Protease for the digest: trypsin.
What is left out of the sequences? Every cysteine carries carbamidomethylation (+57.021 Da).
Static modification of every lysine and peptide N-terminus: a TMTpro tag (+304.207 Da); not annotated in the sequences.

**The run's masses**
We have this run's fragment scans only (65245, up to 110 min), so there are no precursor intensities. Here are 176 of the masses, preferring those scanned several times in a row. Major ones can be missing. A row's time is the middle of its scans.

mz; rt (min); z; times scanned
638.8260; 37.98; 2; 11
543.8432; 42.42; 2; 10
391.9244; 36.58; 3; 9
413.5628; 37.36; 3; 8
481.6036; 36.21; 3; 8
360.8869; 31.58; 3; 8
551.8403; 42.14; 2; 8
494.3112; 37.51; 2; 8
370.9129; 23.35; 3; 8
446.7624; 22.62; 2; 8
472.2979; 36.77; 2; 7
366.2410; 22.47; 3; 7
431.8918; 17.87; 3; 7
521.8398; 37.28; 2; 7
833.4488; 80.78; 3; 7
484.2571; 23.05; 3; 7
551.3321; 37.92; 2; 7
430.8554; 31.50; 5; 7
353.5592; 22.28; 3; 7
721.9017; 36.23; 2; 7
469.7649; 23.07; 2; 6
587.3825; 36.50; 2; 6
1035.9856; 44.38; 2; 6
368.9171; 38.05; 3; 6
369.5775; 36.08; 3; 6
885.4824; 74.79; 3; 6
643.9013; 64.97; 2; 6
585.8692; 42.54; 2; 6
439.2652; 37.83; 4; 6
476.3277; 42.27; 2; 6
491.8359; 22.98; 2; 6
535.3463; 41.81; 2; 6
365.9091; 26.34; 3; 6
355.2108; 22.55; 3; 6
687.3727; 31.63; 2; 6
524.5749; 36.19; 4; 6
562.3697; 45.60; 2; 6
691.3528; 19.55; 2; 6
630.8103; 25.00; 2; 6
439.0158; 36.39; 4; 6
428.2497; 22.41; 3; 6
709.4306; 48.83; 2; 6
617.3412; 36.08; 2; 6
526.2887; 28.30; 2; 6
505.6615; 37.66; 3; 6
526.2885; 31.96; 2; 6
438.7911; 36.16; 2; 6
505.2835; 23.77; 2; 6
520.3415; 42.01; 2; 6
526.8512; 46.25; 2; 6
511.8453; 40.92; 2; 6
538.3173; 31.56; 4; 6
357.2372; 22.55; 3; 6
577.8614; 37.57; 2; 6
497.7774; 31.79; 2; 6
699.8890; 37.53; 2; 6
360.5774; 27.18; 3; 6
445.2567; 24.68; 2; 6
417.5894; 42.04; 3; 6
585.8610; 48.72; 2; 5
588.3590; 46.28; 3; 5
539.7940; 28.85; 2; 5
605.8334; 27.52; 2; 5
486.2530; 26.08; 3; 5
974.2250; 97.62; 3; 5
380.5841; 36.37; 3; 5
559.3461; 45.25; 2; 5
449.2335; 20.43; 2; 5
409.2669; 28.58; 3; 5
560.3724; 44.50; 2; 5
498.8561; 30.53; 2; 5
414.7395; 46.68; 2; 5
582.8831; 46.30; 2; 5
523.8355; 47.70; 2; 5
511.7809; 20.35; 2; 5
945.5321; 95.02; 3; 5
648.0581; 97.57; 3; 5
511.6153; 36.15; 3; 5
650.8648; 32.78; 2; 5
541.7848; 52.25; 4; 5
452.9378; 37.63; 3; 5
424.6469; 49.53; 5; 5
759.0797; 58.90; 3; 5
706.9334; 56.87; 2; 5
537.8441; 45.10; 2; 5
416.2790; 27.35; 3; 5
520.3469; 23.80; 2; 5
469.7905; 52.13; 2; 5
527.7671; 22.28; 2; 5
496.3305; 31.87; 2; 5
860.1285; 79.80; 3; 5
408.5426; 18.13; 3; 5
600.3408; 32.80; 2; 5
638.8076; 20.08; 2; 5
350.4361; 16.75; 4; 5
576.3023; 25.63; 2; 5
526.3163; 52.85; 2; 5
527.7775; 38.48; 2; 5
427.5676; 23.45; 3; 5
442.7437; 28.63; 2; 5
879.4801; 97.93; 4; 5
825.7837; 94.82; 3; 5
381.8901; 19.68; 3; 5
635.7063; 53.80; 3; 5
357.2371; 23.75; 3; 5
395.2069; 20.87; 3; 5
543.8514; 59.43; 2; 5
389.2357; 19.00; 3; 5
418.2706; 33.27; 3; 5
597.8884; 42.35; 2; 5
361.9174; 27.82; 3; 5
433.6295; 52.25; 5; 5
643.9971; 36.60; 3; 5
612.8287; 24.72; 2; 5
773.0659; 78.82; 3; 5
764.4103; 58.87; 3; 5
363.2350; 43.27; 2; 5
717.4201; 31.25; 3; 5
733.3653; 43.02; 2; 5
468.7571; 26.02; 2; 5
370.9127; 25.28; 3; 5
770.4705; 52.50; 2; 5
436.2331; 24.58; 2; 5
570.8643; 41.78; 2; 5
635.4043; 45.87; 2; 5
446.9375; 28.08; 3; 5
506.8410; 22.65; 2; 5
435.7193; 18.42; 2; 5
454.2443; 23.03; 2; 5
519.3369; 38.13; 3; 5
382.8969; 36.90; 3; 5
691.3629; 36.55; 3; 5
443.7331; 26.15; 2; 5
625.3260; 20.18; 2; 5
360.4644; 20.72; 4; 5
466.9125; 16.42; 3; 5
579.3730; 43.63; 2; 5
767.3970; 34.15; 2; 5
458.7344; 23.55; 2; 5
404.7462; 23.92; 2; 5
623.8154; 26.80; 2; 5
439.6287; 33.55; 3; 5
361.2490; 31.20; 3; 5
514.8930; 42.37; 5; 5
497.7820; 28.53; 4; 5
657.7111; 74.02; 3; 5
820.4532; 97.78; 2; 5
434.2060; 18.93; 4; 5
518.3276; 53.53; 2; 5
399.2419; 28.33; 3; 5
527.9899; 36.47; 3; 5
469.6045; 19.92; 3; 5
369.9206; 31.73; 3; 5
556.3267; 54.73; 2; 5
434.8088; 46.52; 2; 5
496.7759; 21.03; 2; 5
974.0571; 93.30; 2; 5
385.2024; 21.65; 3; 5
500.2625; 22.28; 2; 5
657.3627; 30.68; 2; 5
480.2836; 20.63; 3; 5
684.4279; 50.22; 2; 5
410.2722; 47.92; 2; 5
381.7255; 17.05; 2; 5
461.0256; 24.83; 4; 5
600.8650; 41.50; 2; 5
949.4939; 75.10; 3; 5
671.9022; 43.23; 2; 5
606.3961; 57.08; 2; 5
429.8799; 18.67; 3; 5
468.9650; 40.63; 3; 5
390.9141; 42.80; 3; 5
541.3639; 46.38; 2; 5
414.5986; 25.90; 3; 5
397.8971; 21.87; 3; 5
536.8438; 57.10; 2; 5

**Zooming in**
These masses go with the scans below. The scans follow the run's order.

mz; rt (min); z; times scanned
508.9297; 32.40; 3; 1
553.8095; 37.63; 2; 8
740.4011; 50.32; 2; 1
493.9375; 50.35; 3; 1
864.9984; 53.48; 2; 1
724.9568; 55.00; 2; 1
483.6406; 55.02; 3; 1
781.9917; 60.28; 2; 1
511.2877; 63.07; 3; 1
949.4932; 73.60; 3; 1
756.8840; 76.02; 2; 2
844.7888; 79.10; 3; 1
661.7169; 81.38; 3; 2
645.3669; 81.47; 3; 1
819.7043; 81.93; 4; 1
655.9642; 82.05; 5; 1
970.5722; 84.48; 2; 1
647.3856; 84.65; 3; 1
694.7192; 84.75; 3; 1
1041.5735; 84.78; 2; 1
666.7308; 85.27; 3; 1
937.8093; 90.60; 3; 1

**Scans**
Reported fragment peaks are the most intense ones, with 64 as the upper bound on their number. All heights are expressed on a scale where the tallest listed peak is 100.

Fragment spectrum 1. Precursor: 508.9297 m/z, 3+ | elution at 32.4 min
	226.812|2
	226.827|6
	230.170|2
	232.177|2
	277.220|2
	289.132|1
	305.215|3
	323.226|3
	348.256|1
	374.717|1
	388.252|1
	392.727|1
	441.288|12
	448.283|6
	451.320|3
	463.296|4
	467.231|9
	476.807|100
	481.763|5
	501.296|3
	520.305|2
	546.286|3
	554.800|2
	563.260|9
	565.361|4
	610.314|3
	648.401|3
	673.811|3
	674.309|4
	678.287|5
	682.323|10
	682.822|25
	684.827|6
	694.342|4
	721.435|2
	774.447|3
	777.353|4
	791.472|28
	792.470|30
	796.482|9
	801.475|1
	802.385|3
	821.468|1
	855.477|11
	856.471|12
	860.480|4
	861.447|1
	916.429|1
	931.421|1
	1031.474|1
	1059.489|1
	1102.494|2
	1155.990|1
Interpreted peaks: 289.13 -> y2-17 | 305.22 -> intact tag | 374.72 -> b4^2 | 467.23 -> y7^2 | 481.76 -> b6^2 | 546.29 -> b7^2 | 563.26 -> y4 | 610.31 -> b8^2 | 678.29 -> y5 | 777.35 -> y6 | 916.43 -> y7-17 | 1102.49 -> y9-17
Suggested sequence: TADRVDEQMR (confidence 0.90)

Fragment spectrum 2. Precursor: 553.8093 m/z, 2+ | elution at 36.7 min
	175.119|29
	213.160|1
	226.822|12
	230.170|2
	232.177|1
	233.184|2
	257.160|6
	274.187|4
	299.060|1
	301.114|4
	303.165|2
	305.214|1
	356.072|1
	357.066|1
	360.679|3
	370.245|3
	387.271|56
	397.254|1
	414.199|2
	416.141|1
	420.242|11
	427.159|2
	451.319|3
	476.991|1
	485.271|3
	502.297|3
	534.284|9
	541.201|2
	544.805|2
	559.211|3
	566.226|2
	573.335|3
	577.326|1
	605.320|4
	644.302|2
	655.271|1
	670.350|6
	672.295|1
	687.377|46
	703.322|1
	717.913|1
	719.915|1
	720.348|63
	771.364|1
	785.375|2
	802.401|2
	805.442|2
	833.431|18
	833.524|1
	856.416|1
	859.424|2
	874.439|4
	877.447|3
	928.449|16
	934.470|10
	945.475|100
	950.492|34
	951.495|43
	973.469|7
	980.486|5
Interpreted peaks: 175.12 -> y1 | 213.16 -> internal-IV | 257.16 -> y2-17 | 274.19 -> y2 | 301.11 -> internal-NAD | 305.21 -> intact tag | 370.25 -> y3-17 | 387.27 -> y3 | 414.20 -> internal-NADI | 420.24 -> b1 | 485.27 -> y4-17 | 502.30 -> y4 | 534.28 -> b2 | 544.81 -> precursor-18^2 | 573.34 -> y5 | 577.33 -> a3 | 605.32 -> b3 | 670.35 -> y6-17 | 687.38 -> y6 | 703.32 -> b4-17 | 720.35 -> b4 | 833.43 -> b5
Suggested sequence: DNADIVR (confidence 0.99)

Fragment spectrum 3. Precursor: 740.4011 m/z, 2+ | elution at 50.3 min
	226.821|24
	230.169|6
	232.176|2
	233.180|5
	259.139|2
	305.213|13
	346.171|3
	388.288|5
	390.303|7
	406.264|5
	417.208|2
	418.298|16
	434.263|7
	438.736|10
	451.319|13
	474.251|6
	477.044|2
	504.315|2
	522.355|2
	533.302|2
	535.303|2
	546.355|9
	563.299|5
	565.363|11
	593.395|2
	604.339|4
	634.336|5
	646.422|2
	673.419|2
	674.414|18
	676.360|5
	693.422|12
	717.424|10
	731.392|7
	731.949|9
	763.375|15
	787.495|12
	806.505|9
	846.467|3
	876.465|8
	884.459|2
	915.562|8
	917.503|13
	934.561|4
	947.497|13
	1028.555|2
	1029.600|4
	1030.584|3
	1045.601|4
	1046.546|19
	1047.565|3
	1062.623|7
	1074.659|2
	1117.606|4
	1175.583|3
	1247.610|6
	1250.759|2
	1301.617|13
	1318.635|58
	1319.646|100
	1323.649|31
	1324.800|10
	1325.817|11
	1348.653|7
Interpreted peaks: 259.14 -> y2-17 | 305.21 -> intact tag | 346.17 -> y3-17 | 406.26 -> a1 | 417.21 -> y4-17 | 533.30 -> y5 | 535.30 -> a2 | 563.30 -> b2 | 604.34 -> y6 | 634.34 -> b3 | 717.42 -> y7 | 731.39 -> precursor-18^2 | 763.38 -> b4 | 846.47 -> y8 | 876.47 -> b5 | 917.50 -> y9 | 947.50 -> b6 | 1028.56 -> b7-18 | 1046.55 -> y10 | 1117.61 -> b8
Suggested sequence: EEAELAVASTR (confidence 0.99)
Apparently also in the isolation window: IQQIQNK, 2+, precursor 740.46. Ions: 451.32 -> y1 | 546.36 -> b2 | 565.36 -> y2 | 674.41 -> b3 | 693.42 -> y3 | 787.50 -> b4 | 806.51 -> y4 | 915.56 -> b5 | 934.56 -> y5 | 1029.60 -> b6 | 1062.62 -> y6

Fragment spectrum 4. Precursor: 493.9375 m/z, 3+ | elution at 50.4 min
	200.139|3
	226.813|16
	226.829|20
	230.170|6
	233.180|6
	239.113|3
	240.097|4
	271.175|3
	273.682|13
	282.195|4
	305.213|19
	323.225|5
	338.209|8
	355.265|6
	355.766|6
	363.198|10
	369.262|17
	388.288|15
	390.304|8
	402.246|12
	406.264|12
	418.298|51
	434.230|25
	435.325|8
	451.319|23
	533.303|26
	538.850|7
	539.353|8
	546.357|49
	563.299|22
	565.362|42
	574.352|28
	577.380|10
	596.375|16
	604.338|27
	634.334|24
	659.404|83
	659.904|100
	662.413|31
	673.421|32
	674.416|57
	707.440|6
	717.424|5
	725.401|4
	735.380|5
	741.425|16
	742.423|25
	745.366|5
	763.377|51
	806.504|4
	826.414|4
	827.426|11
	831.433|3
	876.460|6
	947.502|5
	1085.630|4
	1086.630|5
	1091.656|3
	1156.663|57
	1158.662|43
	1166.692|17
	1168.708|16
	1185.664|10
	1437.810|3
Same neutral mass as scan 3, in a different charge state and at about the same time. Recurring here: that scan's b2, b3, b4, b5, b6, y5, y6 and y7.
Interpreted peaks: 305.21 -> intact tag | 363.20 -> y3 | 406.26 -> a1 | 434.23 -> y4 | 533.30 -> y5 | 563.30 -> b2 | 604.34 -> y6 | 634.33 -> b3 | 717.42 -> y7 | 735.38 -> a4 | 745.37 -> b4-18 | 763.38 -> b4 | 876.46 -> b5 | 947.50 -> b6
Suggested sequence: EEAELAVASTR (confidence 0.99)

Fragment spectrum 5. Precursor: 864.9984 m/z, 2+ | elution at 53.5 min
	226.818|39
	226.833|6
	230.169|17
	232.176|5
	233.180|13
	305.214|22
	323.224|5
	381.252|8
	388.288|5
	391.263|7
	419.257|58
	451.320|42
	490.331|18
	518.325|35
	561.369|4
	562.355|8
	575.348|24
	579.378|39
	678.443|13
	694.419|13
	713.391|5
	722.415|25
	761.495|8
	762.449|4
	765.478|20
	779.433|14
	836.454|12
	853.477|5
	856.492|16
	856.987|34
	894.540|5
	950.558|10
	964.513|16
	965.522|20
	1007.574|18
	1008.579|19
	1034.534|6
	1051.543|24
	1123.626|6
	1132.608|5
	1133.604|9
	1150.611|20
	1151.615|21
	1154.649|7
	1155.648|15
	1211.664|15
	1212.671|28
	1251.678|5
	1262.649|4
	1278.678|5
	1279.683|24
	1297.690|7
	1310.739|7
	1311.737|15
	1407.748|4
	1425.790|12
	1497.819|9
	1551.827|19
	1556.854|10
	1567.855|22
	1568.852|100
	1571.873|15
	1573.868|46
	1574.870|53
Interpreted peaks: 305.21 -> intact tag | 391.26 -> a1 | 419.26 -> b1 | 451.32 -> y1 | 490.33 -> a2 | 518.33 -> b2 | 561.37 -> y2-18 | 562.36 -> y2-17 | 575.35 -> b3 | 579.38 -> y2 | 678.44 -> y3 | 694.42 -> a4 | 722.42 -> b4 | 765.48 -> y4 | 779.43 -> b5 | 836.45 -> b6 | 856.49 -> precursor-17^2 | 950.56 -> y6 | 964.51 -> b7 | 1007.57 -> y7 | 1008.58 -> y7 iso1 | 1051.54 -> b8 | 1132.61 -> b9-18 | 1150.61 -> b9 | 1151.62 -> b9 iso1 | 1154.65 -> y8 | 1211.66 -> y9 | 1278.68 -> b10 | 1310.74 -> y10
Suggested sequence: NVGFGGQSVQK (confidence 0.99)

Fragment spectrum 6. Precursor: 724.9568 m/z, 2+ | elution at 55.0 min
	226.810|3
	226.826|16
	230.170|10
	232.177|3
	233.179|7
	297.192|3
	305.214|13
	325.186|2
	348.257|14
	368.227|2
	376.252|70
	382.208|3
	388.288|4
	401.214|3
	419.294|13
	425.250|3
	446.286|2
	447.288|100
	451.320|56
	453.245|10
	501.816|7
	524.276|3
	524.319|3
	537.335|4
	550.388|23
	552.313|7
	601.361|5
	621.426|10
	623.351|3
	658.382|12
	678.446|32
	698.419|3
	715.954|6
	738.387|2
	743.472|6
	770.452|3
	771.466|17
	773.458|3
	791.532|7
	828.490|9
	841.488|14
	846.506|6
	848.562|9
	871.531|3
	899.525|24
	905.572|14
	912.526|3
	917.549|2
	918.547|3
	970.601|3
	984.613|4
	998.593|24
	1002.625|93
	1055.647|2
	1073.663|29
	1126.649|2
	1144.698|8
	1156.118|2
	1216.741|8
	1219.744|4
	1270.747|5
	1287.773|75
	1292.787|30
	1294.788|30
Interpreted peaks: 305.21 -> intact tag | 325.19 -> internal-PGGL | 348.26 -> a1 | 376.25 -> b1 | 382.21 -> internal-PGGLG | 419.29 -> a2 | 447.29 -> b2 | 451.32 -> y1 | 453.25 -> internal-PGGLGA | 501.82 -> y8^2 | 537.34 -> y9^2 | 550.39 -> y2 | 601.36 -> b4 | 621.43 -> y3 | 658.38 -> b5 | 678.45 -> y4 | 715.95 -> precursor-18^2 | 743.47 -> a6 | 771.47 -> b6 | 791.53 -> y5 | 828.49 -> b7 | 871.53 -> a8 | 899.53 -> b8 | 905.57 -> y7 | 970.60 -> a9 | 998.59 -> b9 | 1002.63 -> y8 | 1073.66 -> y9
Suggested sequence: AAPGGLGAVK (confidence 0.99)

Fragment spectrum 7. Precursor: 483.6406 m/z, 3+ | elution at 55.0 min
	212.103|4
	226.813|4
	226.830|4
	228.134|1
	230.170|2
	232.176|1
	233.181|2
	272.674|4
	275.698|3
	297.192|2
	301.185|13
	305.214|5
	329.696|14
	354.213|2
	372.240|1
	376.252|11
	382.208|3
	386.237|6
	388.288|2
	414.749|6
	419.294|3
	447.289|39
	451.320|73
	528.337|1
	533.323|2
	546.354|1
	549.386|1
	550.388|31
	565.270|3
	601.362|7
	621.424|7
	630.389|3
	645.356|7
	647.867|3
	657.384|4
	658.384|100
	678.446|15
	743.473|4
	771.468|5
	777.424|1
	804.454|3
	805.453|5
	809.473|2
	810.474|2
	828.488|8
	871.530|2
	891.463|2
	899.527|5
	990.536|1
The same neutral mass as scan 6, in a different charge state and at about the same time. The peaks in common include scan 6's b5, b6, b7, b8, y1, y2, y3 and y4.
Interpreted peaks: 212.10 -> internal-PGG | 228.13 -> internal-GGL | 275.70 -> y2^2 | 305.21 -> intact tag | 376.25 -> b1 | 382.21 -> internal-PGGLG | 419.29 -> a2 | 447.29 -> b2 | 451.32 -> y1 | 550.39 -> y2 | 601.36 -> b4 | 621.42 -> y3 | 630.39 -> a5 | 658.38 -> b5 | 678.45 -> y4 | 743.47 -> a6 | 771.47 -> b6 | 810.47 -> b7-18 | 828.49 -> b7 | 871.53 -> a8 | 899.53 -> b8
Suggested sequence: AAPGGLGAVK (confidence 0.99)
Apparently also in the isolation window: RVNVLFQDR, 3+, precursor 484.29. Ions: 565.27 -> y4 | 777.42 -> y6 | 891.46 -> y7 | 990.54 -> y8

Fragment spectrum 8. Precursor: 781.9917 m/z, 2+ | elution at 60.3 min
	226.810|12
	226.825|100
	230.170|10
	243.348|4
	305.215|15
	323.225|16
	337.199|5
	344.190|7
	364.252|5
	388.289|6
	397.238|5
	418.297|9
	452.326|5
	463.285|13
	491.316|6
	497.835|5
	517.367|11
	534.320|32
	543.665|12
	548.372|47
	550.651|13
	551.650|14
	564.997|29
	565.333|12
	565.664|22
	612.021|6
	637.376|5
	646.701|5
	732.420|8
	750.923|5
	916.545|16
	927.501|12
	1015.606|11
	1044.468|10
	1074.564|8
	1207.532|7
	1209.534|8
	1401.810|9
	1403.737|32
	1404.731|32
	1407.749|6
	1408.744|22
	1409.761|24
Interpreted peaks: 305.22 -> intact tag | 364.25 -> a1 | 463.29 -> b2 | 534.32 -> b3 | 548.37 -> y2 | 732.42 -> b5 | 916.55 -> b7 | 1015.61 -> b8
Suggested sequence: SAAPTIAVPK (confidence 0.98)

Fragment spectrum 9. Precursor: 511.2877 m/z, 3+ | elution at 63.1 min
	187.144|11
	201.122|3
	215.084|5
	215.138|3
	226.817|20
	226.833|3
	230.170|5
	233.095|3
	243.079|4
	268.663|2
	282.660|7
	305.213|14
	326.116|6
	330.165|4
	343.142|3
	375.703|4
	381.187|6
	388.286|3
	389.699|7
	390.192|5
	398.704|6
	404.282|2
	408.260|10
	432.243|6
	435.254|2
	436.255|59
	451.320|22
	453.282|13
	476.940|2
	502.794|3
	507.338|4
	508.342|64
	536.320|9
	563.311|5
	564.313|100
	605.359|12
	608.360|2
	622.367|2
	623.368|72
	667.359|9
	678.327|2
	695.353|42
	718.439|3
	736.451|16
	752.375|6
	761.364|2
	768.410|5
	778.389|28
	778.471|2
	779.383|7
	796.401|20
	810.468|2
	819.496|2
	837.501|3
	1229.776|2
Interpreted peaks: 187.14 -> internal-TL-28 | 215.08 -> internal-MT-18 | 215.14 -> internal-TL | 233.10 -> internal-MT | 305.21 -> intact tag | 330.17 -> internal-TLD | 408.26 -> a1 | 436.26 -> b1 | 451.32 -> y1 | 508.34 -> y2 | 536.32 -> a2 | 564.31 -> b2 | 605.36 -> y3-18 | 623.37 -> y3 | 667.36 -> a3 | 678.33 -> b3-17 | 695.35 -> b3 | 718.44 -> y4-18 | 736.45 -> y4 | 768.41 -> a4 | 778.39 -> b4-18 | 796.40 -> b4 | 819.50 -> y5-18 | 837.50 -> y5
Suggested sequence: MQMTLDGK (confidence 0.99)

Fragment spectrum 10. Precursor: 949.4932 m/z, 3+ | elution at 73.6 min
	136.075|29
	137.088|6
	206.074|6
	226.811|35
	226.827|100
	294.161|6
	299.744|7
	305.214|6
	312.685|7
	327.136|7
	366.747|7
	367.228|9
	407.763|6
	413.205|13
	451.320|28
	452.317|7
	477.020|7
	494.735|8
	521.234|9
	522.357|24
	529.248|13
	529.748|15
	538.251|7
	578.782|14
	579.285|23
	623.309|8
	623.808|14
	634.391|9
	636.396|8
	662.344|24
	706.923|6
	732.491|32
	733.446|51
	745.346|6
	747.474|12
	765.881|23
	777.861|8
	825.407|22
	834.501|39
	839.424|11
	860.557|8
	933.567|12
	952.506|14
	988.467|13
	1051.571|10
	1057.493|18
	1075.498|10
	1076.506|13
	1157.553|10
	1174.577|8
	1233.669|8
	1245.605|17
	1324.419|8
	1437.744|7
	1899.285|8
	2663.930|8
Interpreted peaks: 136.08 -> Imm-Y | 305.21 -> intact tag | 367.23 -> y4^2 | 451.32 -> y1 | 522.36 -> y2 | 636.40 -> y3 | 662.34 -> b3 | 733.45 -> y4 | 825.41 -> b4 | 834.50 -> y5 | 933.57 -> y6 | 988.47 -> b5 | 1057.49 -> b6-18 | 1075.50 -> b6 | 1076.51 -> b6 iso1 | 1157.55 -> b7-17 | 1174.58 -> b7 | 1245.61 -> b8
Suggested sequence: DQNYYSVAVNAGYYVTPNAK selected as M+1 (confidence 0.99)

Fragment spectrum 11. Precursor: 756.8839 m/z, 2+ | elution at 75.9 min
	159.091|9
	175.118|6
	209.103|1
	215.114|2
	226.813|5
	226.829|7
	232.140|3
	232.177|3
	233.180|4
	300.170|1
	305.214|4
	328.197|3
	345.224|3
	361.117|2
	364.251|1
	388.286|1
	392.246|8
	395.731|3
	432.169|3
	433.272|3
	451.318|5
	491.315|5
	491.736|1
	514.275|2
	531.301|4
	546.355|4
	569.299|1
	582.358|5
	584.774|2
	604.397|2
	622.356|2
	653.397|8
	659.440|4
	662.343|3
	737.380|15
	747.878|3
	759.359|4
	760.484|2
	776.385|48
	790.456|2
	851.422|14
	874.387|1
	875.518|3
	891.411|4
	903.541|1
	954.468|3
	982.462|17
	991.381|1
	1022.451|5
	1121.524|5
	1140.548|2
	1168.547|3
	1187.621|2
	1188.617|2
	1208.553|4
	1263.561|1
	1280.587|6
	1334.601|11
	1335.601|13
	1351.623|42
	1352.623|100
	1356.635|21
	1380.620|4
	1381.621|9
Interpreted peaks: 159.09 -> Imm-W | 175.12 -> y1 | 215.11 -> y2-17 | 232.14 -> y2 | 305.21 -> intact tag | 328.20 -> y3-17 | 345.22 -> y3 | 361.12 -> internal-MDN | 364.25 -> a1 | 392.25 -> b1 | 432.17 -> internal-NMW | 491.32 -> b2 | 514.28 -> y4-17 | 531.30 -> y4 | 622.36 -> b3 | 662.34 -> y5 | 737.38 -> b4 | 747.88 -> precursor-18^2 | 759.36 -> y6-17 | 776.39 -> y6 | 851.42 -> b5 | 874.39 -> y7-17 | 891.41 -> y7 | 954.47 -> a6 | 982.46 -> b6 | 1022.45 -> y8 | 1121.52 -> y9 | 1140.55 -> a7 | 1168.55 -> b7
Suggested sequence: SVMDNMWLGR (confidence 0.99)
Apparently also in the isolation window: QLLTDNM(ox)DILHAMK, 3+, precursor 756.42. Ions: 451.32 -> y1 | 546.36 -> b2 | 582.36 -> y2 | 653.40 -> y3 | 659.44 -> b3 | 760.48 -> b4 | 790.46 -> y4 | 875.52 -> b5 | 903.54 -> y5

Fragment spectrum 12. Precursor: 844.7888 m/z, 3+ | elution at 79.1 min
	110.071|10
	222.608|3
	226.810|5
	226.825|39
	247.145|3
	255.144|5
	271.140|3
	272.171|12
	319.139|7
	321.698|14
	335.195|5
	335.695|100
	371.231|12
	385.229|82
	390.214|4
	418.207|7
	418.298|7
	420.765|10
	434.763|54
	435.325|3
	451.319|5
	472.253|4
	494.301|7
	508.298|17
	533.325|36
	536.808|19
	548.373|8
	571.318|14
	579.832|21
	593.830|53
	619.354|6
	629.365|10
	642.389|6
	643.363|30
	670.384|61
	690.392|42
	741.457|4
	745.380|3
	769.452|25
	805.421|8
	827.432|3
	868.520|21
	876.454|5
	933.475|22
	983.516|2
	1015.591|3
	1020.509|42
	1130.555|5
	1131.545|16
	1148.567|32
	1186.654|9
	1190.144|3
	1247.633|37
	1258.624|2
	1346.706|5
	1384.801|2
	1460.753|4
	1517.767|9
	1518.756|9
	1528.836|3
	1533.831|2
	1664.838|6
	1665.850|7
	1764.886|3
Interpreted peaks: 110.07 -> Imm-H | 247.15 -> internal-VF | 255.14 -> y2-17 | 271.14 -> internal-GNV | 272.17 -> y2 | 319.14 -> internal-FGN | 335.70 -> b3^2 | 385.23 -> b4^2 | 418.21 -> internal-VFGN | 418.30 -> b1 | 434.76 -> b5^2 | 508.30 -> b6^2 | 533.33 -> b2 | 536.81 -> b7^2 | 593.83 -> b8^2 | 619.35 -> y5 | 642.39 -> a3 | 643.36 -> b9^2 | 670.38 -> b3 | 690.39 -> y6 | 741.46 -> a4 | 769.45 -> b4 | 805.42 -> y7 | 868.52 -> b5 | 876.45 -> y8 | 933.48 -> y9 | 1015.59 -> b6 | 1020.51 -> y10 | 1130.56 -> y11-18 | 1131.55 -> y11-17 | 1148.57 -> y11 | 1186.65 -> b8 | 1247.63 -> y12 | 1346.71 -> y13 | 1384.80 -> b10 | 1460.75 -> y14 | 1517.77 -> y15 | 1664.84 -> y16 | 1665.85 -> y16 iso1
Suggested sequence: IDHVVFGNVVQSGADAAYLPR (confidence 0.99)

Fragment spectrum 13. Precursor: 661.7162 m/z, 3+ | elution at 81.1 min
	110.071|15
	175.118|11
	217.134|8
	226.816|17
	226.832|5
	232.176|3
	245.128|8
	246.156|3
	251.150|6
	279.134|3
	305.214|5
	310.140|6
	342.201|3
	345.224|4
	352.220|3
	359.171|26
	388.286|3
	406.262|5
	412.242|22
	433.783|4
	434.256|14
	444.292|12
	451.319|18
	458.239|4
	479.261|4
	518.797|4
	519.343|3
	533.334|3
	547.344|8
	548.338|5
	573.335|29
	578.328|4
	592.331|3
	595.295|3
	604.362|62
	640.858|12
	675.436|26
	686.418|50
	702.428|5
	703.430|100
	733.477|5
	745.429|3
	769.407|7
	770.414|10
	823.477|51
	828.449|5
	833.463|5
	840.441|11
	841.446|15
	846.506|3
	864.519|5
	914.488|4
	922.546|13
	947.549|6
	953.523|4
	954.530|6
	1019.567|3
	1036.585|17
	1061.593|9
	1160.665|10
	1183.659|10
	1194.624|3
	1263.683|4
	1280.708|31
Interpreted peaks: 110.07 -> Imm-H | 175.12 -> y1 | 217.13 -> internal-PF-28 | 245.13 -> internal-PF | 246.16 -> y2 | 251.15 -> internal-HL | 305.21 -> intact tag | 342.20 -> internal-LEV | 345.22 -> y3 | 359.17 -> internal-PFN | 406.26 -> a1 | 412.24 -> y7^2 | 434.26 -> b1 | 444.29 -> y4 | 458.24 -> internal-VPFN | 479.26 -> internal-VHLE | 518.80 -> y9^2 | 519.34 -> a2 | 547.34 -> b2 | 573.34 -> y5 | 592.33 -> y10^2 | 595.30 -> internal-PFNVH | 604.36 -> b3 | 640.86 -> y11^2 | 675.44 -> a4 | 686.42 -> y6 | 703.43 -> b4 | 823.48 -> y7 | 922.55 -> y8 | 947.55 -> b6 | 1019.57 -> y9-17 | 1036.59 -> y9 | 1061.59 -> b7 | 1160.67 -> b8 | 1183.66 -> y10 | 1263.68 -> y11-17 | 1280.71 -> y11
Suggested sequence: ELGVPFNVHLEVVAR (confidence 0.99)

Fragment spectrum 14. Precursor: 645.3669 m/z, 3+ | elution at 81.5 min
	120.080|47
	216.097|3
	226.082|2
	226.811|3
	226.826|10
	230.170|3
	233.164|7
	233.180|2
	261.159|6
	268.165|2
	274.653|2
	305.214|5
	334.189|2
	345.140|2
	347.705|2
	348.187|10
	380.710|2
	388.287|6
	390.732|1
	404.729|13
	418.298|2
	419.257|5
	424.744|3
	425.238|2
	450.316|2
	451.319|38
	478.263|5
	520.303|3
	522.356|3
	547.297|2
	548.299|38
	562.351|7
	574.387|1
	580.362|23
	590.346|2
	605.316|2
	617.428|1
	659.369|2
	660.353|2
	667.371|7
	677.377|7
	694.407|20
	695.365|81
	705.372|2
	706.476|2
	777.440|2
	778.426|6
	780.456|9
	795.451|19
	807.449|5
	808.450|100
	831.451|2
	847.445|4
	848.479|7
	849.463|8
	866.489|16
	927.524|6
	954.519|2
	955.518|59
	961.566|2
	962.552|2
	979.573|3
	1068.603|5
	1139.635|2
Interpreted peaks: 120.08 -> Imm-F | 216.10 -> internal-TN | 233.16 -> internal-FI-28 | 261.16 -> internal-FI | 305.21 -> intact tag | 345.14 -> internal-TNE | 347.71 -> y3^2 | 419.26 -> b1 | 424.74 -> y5-18^2 | 425.24 -> y5-17^2 | 451.32 -> y1 | 520.30 -> a2 | 548.30 -> b2 | 562.35 -> y2-18 | 580.36 -> y2 | 667.37 -> a3 | 677.38 -> y3-17 | 694.41 -> y3 | 695.37 -> b3 | 777.44 -> y4-18 | 778.43 -> y4-17 | 780.46 -> a4 | 795.45 -> y4 | 808.45 -> b4 | 848.48 -> y5-18 | 849.46 -> y5-17 | 866.49 -> y5 | 927.52 -> a5 | 955.52 -> b5 | 961.57 -> y6-18 | 962.55 -> y6-17 | 979.57 -> y6 | 1068.60 -> b6 | 1139.64 -> b7
Suggested sequence: NEFIFIATNEK (confidence 0.99)

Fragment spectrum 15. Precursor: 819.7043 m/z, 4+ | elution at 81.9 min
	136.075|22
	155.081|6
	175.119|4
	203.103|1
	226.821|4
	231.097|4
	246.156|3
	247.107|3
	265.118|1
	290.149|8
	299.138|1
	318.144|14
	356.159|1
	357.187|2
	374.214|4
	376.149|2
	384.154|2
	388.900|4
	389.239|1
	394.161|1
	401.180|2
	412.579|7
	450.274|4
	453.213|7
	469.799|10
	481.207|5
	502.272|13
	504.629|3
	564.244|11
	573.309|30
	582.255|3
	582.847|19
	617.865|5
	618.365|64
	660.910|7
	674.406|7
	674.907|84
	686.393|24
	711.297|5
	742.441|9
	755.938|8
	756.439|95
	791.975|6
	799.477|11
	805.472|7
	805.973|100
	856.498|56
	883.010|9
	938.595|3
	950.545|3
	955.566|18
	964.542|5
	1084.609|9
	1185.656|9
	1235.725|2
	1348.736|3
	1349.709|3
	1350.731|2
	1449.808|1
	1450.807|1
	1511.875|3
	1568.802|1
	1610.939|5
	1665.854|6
Interpreted peaks: 136.08 -> Imm-Y | 155.08 -> internal-PG | 175.12 -> y1 | 203.10 -> internal-TE-28 | 231.10 -> internal-TE | 246.16 -> y2 | 247.11 -> internal-YT-18 | 265.12 -> internal-YT | 318.14 -> internal-PGY | 357.19 -> y3-17 | 374.21 -> y3 | 376.15 -> internal-YTE-18 | 384.15 -> internal-GYY | 394.16 -> internal-YTE | 469.80 -> b3^2 | 481.21 -> internal-PGYY | 502.27 -> y4 | 573.31 -> y5 | 582.26 -> internal-PGYYT | 582.85 -> b5^2 | 618.37 -> b6^2 | 674.91 -> b7^2 | 686.39 -> y6 | 711.30 -> internal-PGYYTE | 756.44 -> b8^2 | 799.48 -> y7 | 805.97 -> b9^2 | 856.50 -> y8 | 883.01 -> b11^2 | 938.60 -> b3 | 955.57 -> y9 | 964.54 -> b12^2 | 1084.61 -> y10 | 1185.66 -> y11 | 1235.73 -> b6 | 1511.88 -> b8 | 1568.80 -> y14 | 1610.94 -> b9 | 1665.85 -> y15
Suggested sequence: SKNPEAIYVPGYYTEVGLIAQQAR (confidence 0.99)

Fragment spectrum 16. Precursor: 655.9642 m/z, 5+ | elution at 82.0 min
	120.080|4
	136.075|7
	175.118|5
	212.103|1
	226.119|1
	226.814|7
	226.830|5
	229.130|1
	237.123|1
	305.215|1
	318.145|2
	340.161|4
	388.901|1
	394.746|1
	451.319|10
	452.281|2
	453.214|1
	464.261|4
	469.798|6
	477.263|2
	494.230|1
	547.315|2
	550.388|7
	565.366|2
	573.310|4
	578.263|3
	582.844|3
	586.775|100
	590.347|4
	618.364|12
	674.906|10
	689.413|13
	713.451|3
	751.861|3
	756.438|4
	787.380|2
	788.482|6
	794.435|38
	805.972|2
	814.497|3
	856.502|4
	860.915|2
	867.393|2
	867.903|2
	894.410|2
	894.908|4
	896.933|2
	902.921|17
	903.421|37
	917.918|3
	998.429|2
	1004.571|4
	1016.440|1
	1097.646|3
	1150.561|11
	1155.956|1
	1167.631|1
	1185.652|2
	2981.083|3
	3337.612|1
Same neutral mass as scan 15, in a different charge state and at about the same time. Recurring here: that scan's b6^2, b7^2, b8^2, b9^2, y1, y5, y8 and y11.
Interpreted peaks: 136.08 -> Imm-Y | 175.12 -> y1 | 229.13 -> y2-17 | 305.22 -> intact tag | 469.80 -> b3^2 | 573.31 -> y5 | 582.84 -> b5^2 | 618.36 -> b6^2 | 674.91 -> b7^2 | 756.44 -> b8^2 | 805.97 -> b9^2 | 856.50 -> y8 | 1185.65 -> y11
Suggested sequence: SKNPEAIYVPGYYTEVGLIAQQAR (confidence 0.90)

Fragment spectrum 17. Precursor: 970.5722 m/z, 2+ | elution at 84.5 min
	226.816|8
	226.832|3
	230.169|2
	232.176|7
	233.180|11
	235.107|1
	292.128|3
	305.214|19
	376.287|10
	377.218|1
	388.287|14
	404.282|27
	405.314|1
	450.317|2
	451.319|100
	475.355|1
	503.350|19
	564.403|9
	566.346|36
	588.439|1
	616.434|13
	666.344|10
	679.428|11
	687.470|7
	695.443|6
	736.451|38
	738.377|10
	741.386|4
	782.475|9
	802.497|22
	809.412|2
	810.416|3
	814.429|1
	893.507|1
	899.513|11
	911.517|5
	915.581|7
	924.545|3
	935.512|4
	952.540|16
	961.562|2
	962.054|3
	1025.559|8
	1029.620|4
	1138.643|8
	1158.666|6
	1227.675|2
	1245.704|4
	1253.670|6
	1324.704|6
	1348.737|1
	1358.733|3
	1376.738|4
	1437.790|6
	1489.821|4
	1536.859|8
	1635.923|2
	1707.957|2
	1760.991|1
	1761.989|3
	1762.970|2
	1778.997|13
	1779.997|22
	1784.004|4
Interpreted peaks: 305.21 -> intact tag | 376.29 -> a1 | 404.28 -> b1 | 451.32 -> y1 | 475.36 -> a2 | 503.35 -> b2 | 564.40 -> y2 | 588.44 -> a3 | 616.43 -> b3 | 687.47 -> b4 | 695.44 -> y3 | 782.48 -> y4 | 802.50 -> b5 | 893.51 -> y5-18 | 911.52 -> y5 | 915.58 -> b6 | 961.56 -> precursor-18^2 | 962.05 -> precursor-17^2 | 1025.56 -> y6 | 1029.62 -> b7 | 1138.64 -> y7 | 1158.67 -> b8 | 1245.70 -> b9 | 1253.67 -> y8 | 1324.70 -> y9 | 1348.74 -> a10 | 1358.73 -> b10-18 | 1376.74 -> b10 | 1437.79 -> y10 | 1489.82 -> b11 | 1536.86 -> y11
Suggested sequence: VVLADINESMLK (confidence 0.99)

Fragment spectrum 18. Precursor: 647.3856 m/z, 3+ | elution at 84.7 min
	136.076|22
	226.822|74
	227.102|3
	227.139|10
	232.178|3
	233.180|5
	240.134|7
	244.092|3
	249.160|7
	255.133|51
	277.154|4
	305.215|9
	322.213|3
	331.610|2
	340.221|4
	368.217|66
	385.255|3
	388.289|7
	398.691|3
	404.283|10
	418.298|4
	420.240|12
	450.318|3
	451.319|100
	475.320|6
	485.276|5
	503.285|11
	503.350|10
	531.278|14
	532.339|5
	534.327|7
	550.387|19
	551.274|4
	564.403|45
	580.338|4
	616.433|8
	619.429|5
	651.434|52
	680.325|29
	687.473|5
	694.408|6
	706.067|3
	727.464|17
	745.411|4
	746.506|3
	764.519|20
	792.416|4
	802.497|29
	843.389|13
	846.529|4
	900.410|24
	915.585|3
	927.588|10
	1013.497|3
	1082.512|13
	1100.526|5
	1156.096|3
The same neutral mass as scan 17, at another charge and at about the same time. Shared peaks include scan 17's b1, b2, b3, b4, b5, b6, y1 and y2.
Interpreted peaks: 305.22 -> intact tag | 404.28 -> b1 | 451.32 -> y1 | 503.35 -> b2 | 564.40 -> y2 | 616.43 -> b3 | 687.47 -> b4 | 802.50 -> b5 | 915.59 -> b6
Suggested sequence: VVLADINESMLK (confidence 0.98)

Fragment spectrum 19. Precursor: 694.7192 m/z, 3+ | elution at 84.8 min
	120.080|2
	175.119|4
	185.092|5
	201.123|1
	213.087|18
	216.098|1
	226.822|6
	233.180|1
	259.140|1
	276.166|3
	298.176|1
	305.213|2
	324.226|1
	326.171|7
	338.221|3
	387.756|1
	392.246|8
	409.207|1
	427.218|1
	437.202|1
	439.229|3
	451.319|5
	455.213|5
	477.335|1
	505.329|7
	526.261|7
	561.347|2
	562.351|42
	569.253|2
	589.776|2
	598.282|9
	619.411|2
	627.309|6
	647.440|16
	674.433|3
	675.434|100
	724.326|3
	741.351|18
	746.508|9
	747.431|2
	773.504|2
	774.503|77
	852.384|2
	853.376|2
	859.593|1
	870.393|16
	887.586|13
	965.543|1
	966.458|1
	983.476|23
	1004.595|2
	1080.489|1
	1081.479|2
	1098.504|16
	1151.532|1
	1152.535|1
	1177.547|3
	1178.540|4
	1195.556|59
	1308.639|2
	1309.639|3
Interpreted peaks: 175.12 -> y1 | 185.09 -> internal-PD-28 | 213.09 -> internal-PD | 216.10 -> internal-NT | 259.14 -> y2-17 | 276.17 -> y2 | 305.21 -> intact tag | 326.17 -> internal-IPD | 392.25 -> b1 | 439.23 -> y3 | 455.21 -> internal-PDLE | 477.34 -> a2 | 505.33 -> b2 | 526.26 -> y4 | 562.35 -> b3 | 569.25 -> internal-PDLEN | 598.28 -> y10^2 | 627.31 -> y5 | 647.44 -> a4 | 675.43 -> b4 | 724.33 -> y6-17 | 741.35 -> y6 | 746.51 -> a5 | 774.50 -> b5 | 852.38 -> y7-18 | 859.59 -> a6 | 870.39 -> y7 | 887.59 -> b6 | 966.46 -> y8-17 | 983.48 -> y8 | 1080.49 -> y9-18 | 1081.48 -> y9-17 | 1098.50 -> y9 | 1177.55 -> y10-18 | 1178.54 -> y10-17 | 1195.56 -> y10 | 1308.64 -> y11 | 1309.64 -> y11 iso1
Suggested sequence: SIGLVIPDLENTSYTR (confidence 0.99)

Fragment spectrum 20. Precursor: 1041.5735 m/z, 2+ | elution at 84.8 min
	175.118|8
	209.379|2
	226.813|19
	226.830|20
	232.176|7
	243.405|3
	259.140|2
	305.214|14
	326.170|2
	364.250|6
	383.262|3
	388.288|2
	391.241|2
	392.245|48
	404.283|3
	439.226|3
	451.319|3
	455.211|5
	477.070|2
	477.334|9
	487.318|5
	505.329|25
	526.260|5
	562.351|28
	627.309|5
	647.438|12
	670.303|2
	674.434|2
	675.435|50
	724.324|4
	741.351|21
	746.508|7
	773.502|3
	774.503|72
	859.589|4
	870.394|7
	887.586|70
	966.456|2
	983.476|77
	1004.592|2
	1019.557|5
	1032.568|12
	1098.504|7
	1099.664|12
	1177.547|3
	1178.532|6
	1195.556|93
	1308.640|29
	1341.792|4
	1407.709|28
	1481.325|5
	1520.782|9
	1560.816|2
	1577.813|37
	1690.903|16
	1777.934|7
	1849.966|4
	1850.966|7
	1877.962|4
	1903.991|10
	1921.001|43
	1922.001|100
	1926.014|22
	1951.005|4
The same neutral mass as scan 19, at another charge and at about the same time. Shared peaks include that scan's y4, y5, y6, y7, y8, y9, y10 and y11.
Interpreted peaks: 175.12 -> y1 | 259.14 -> y2-17 | 305.21 -> intact tag | 326.17 -> internal-IPD | 364.25 -> a1 | 383.26 -> internal-IGLV | 392.25 -> b1 | 439.23 -> y3 | 455.21 -> internal-PDLE | 477.33 -> a2 | 487.32 -> b2-18 | 505.33 -> b2 | 526.26 -> y4 | 562.35 -> b3 | 627.31 -> y5 | 647.44 -> a4 | 670.30 -> internal-PDLENT | 675.44 -> b4 | 724.32 -> y6-17 | 741.35 -> y6 | 746.51 -> a5 | 774.50 -> b5 | 859.59 -> a6 | 870.39 -> y7 | 887.59 -> b6 | 966.46 -> y8-17 | 983.48 -> y8 | 1032.57 -> precursor-18^2 | 1098.50 -> y9 | 1099.66 -> b8 | 1177.55 -> y10-18 | 1178.53 -> y10-17 | 1195.56 -> y10 | 1308.64 -> y11 | 1341.79 -> b10 | 1407.71 -> y12 | 1520.78 -> y13 | 1577.81 -> y14 | 1690.90 -> y15
Suggested sequence: SIGLVIPDLENTSYTR (confidence 0.99)

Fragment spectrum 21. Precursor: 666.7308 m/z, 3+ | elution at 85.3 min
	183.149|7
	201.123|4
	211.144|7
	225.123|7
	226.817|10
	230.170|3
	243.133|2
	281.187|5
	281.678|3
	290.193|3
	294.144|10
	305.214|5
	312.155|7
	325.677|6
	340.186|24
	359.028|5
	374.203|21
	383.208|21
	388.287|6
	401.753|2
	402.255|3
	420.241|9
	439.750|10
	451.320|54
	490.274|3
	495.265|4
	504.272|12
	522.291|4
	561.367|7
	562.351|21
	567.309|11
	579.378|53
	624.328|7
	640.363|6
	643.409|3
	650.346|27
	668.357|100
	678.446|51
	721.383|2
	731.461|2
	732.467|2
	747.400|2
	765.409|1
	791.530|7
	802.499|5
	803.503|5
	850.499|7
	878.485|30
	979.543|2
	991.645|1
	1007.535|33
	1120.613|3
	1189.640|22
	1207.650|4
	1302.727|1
Interpreted peaks: 183.15 -> internal-PI-28 | 201.12 -> internal-LS | 211.14 -> internal-PI | 225.12 -> internal-IE-18 | 243.13 -> internal-IE | 281.68 -> y2-17^2 | 290.19 -> y2^2 | 305.21 -> intact tag | 340.19 -> internal-PIE | 420.24 -> b1 | 451.32 -> y1 | 561.37 -> y2-18 | 562.35 -> y2-17 | 567.31 -> b2 | 579.38 -> y2 | 640.36 -> a3 | 650.35 -> b3-18 | 668.36 -> b3 | 678.45 -> y3 | 747.40 -> b4-18 | 765.41 -> b4 | 791.53 -> y4 | 850.50 -> a5 | 878.49 -> b5 | 979.54 -> a6 | 991.65 -> y6 | 1007.54 -> b6 | 1120.61 -> b7 | 1189.64 -> b8-18 | 1207.65 -> b8 | 1302.73 -> b9-18
Suggested sequence: DFTPIELSIVQK (confidence 0.99)

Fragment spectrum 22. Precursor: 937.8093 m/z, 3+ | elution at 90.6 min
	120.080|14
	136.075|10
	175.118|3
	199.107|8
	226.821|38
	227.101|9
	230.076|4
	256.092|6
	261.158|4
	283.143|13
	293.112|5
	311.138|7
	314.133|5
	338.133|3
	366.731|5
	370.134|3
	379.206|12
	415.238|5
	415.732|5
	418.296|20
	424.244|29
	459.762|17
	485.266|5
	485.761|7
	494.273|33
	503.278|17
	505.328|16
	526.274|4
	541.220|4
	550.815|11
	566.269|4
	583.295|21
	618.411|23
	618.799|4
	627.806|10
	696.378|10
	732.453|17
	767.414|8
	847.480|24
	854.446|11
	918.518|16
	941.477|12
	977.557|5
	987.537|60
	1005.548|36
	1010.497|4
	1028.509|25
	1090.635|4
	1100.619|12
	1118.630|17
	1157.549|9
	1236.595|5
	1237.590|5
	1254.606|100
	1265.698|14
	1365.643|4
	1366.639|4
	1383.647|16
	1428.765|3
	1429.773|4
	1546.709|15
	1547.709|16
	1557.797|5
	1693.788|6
Interpreted peaks: 120.08 -> Imm-F | 136.08 -> Imm-Y | 175.12 -> y1 | 199.11 -> internal-EP-28 | 227.10 -> internal-EP | 230.08 -> internal-ND | 261.16 -> internal-LF | 283.14 -> internal-FY-28 | 293.11 -> internal-YE | 311.14 -> internal-FY | 314.13 -> internal-PES | 379.21 -> y3 | 418.30 -> b1 | 505.33 -> b2 | 526.27 -> y4 | 566.27 -> y5-17 | 583.30 -> y5 | 618.41 -> b3 | 618.80 -> y12-18^2 | 627.81 -> y12^2 | 696.38 -> y6 | 732.45 -> b4 | 767.41 -> y7 | 847.48 -> b5 | 854.45 -> y8 | 918.52 -> b6 | 941.48 -> y9 | 977.56 -> a7 | 987.54 -> b7-18 | 1005.55 -> b7 | 1010.50 -> y10-18 | 1028.51 -> y10 | 1090.64 -> a8 | 1100.62 -> b8-18 | 1118.63 -> b8 | 1157.55 -> y11 | 1236.60 -> y12-18 | 1237.59 -> y12-18 iso1 | 1254.61 -> y12 | 1265.70 -> b9 | 1365.64 -> y13-18 | 1366.64 -> y13-18 iso1 | 1383.65 -> y13 | 1428.77 -> b10 | 1429.77 -> b10 iso1 | 1546.71 -> y14 | 1547.71 -> y14 iso1 | 1557.80 -> b11 | 1693.79 -> y15
Suggested sequence: LSLNDASLFYEPESSSALGFGFR (confidence 0.99)

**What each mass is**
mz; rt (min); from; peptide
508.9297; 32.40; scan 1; TADRVDEQMR
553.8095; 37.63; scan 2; DNADIVR
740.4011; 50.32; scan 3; EEAELAVASTR
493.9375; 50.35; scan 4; EEAELAVASTR
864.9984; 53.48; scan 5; NVGFGGQSVQK
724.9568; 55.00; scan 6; AAPGGLGAVK
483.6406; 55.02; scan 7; AAPGGLGAVK
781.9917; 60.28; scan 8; SAAPTIAVPK
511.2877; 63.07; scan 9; MQMTLDGK
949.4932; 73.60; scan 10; DQNYYSVAVNAGYYVTPNAK selected as M+1
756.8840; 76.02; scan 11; SVMDNMWLGR
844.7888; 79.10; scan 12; IDHVVFGNVVQSGADAAYLPR
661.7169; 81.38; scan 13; ELGVPFNVHLEVVAR
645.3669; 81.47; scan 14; NEFIFIATNEK
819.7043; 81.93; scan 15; SKNPEAIYVPGYYTEVGLIAQQAR
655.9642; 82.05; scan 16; SKNPEAIYVPGYYTEVGLIAQQAR
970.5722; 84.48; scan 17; VVLADINESMLK
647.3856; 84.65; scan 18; VVLADINESMLK
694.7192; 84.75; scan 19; SIGLVIPDLENTSYTR
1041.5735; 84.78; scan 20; SIGLVIPDLENTSYTR
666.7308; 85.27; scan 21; DFTPIELSIVQK
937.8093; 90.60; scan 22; LSLNDASLFYEPESSSALGFGFR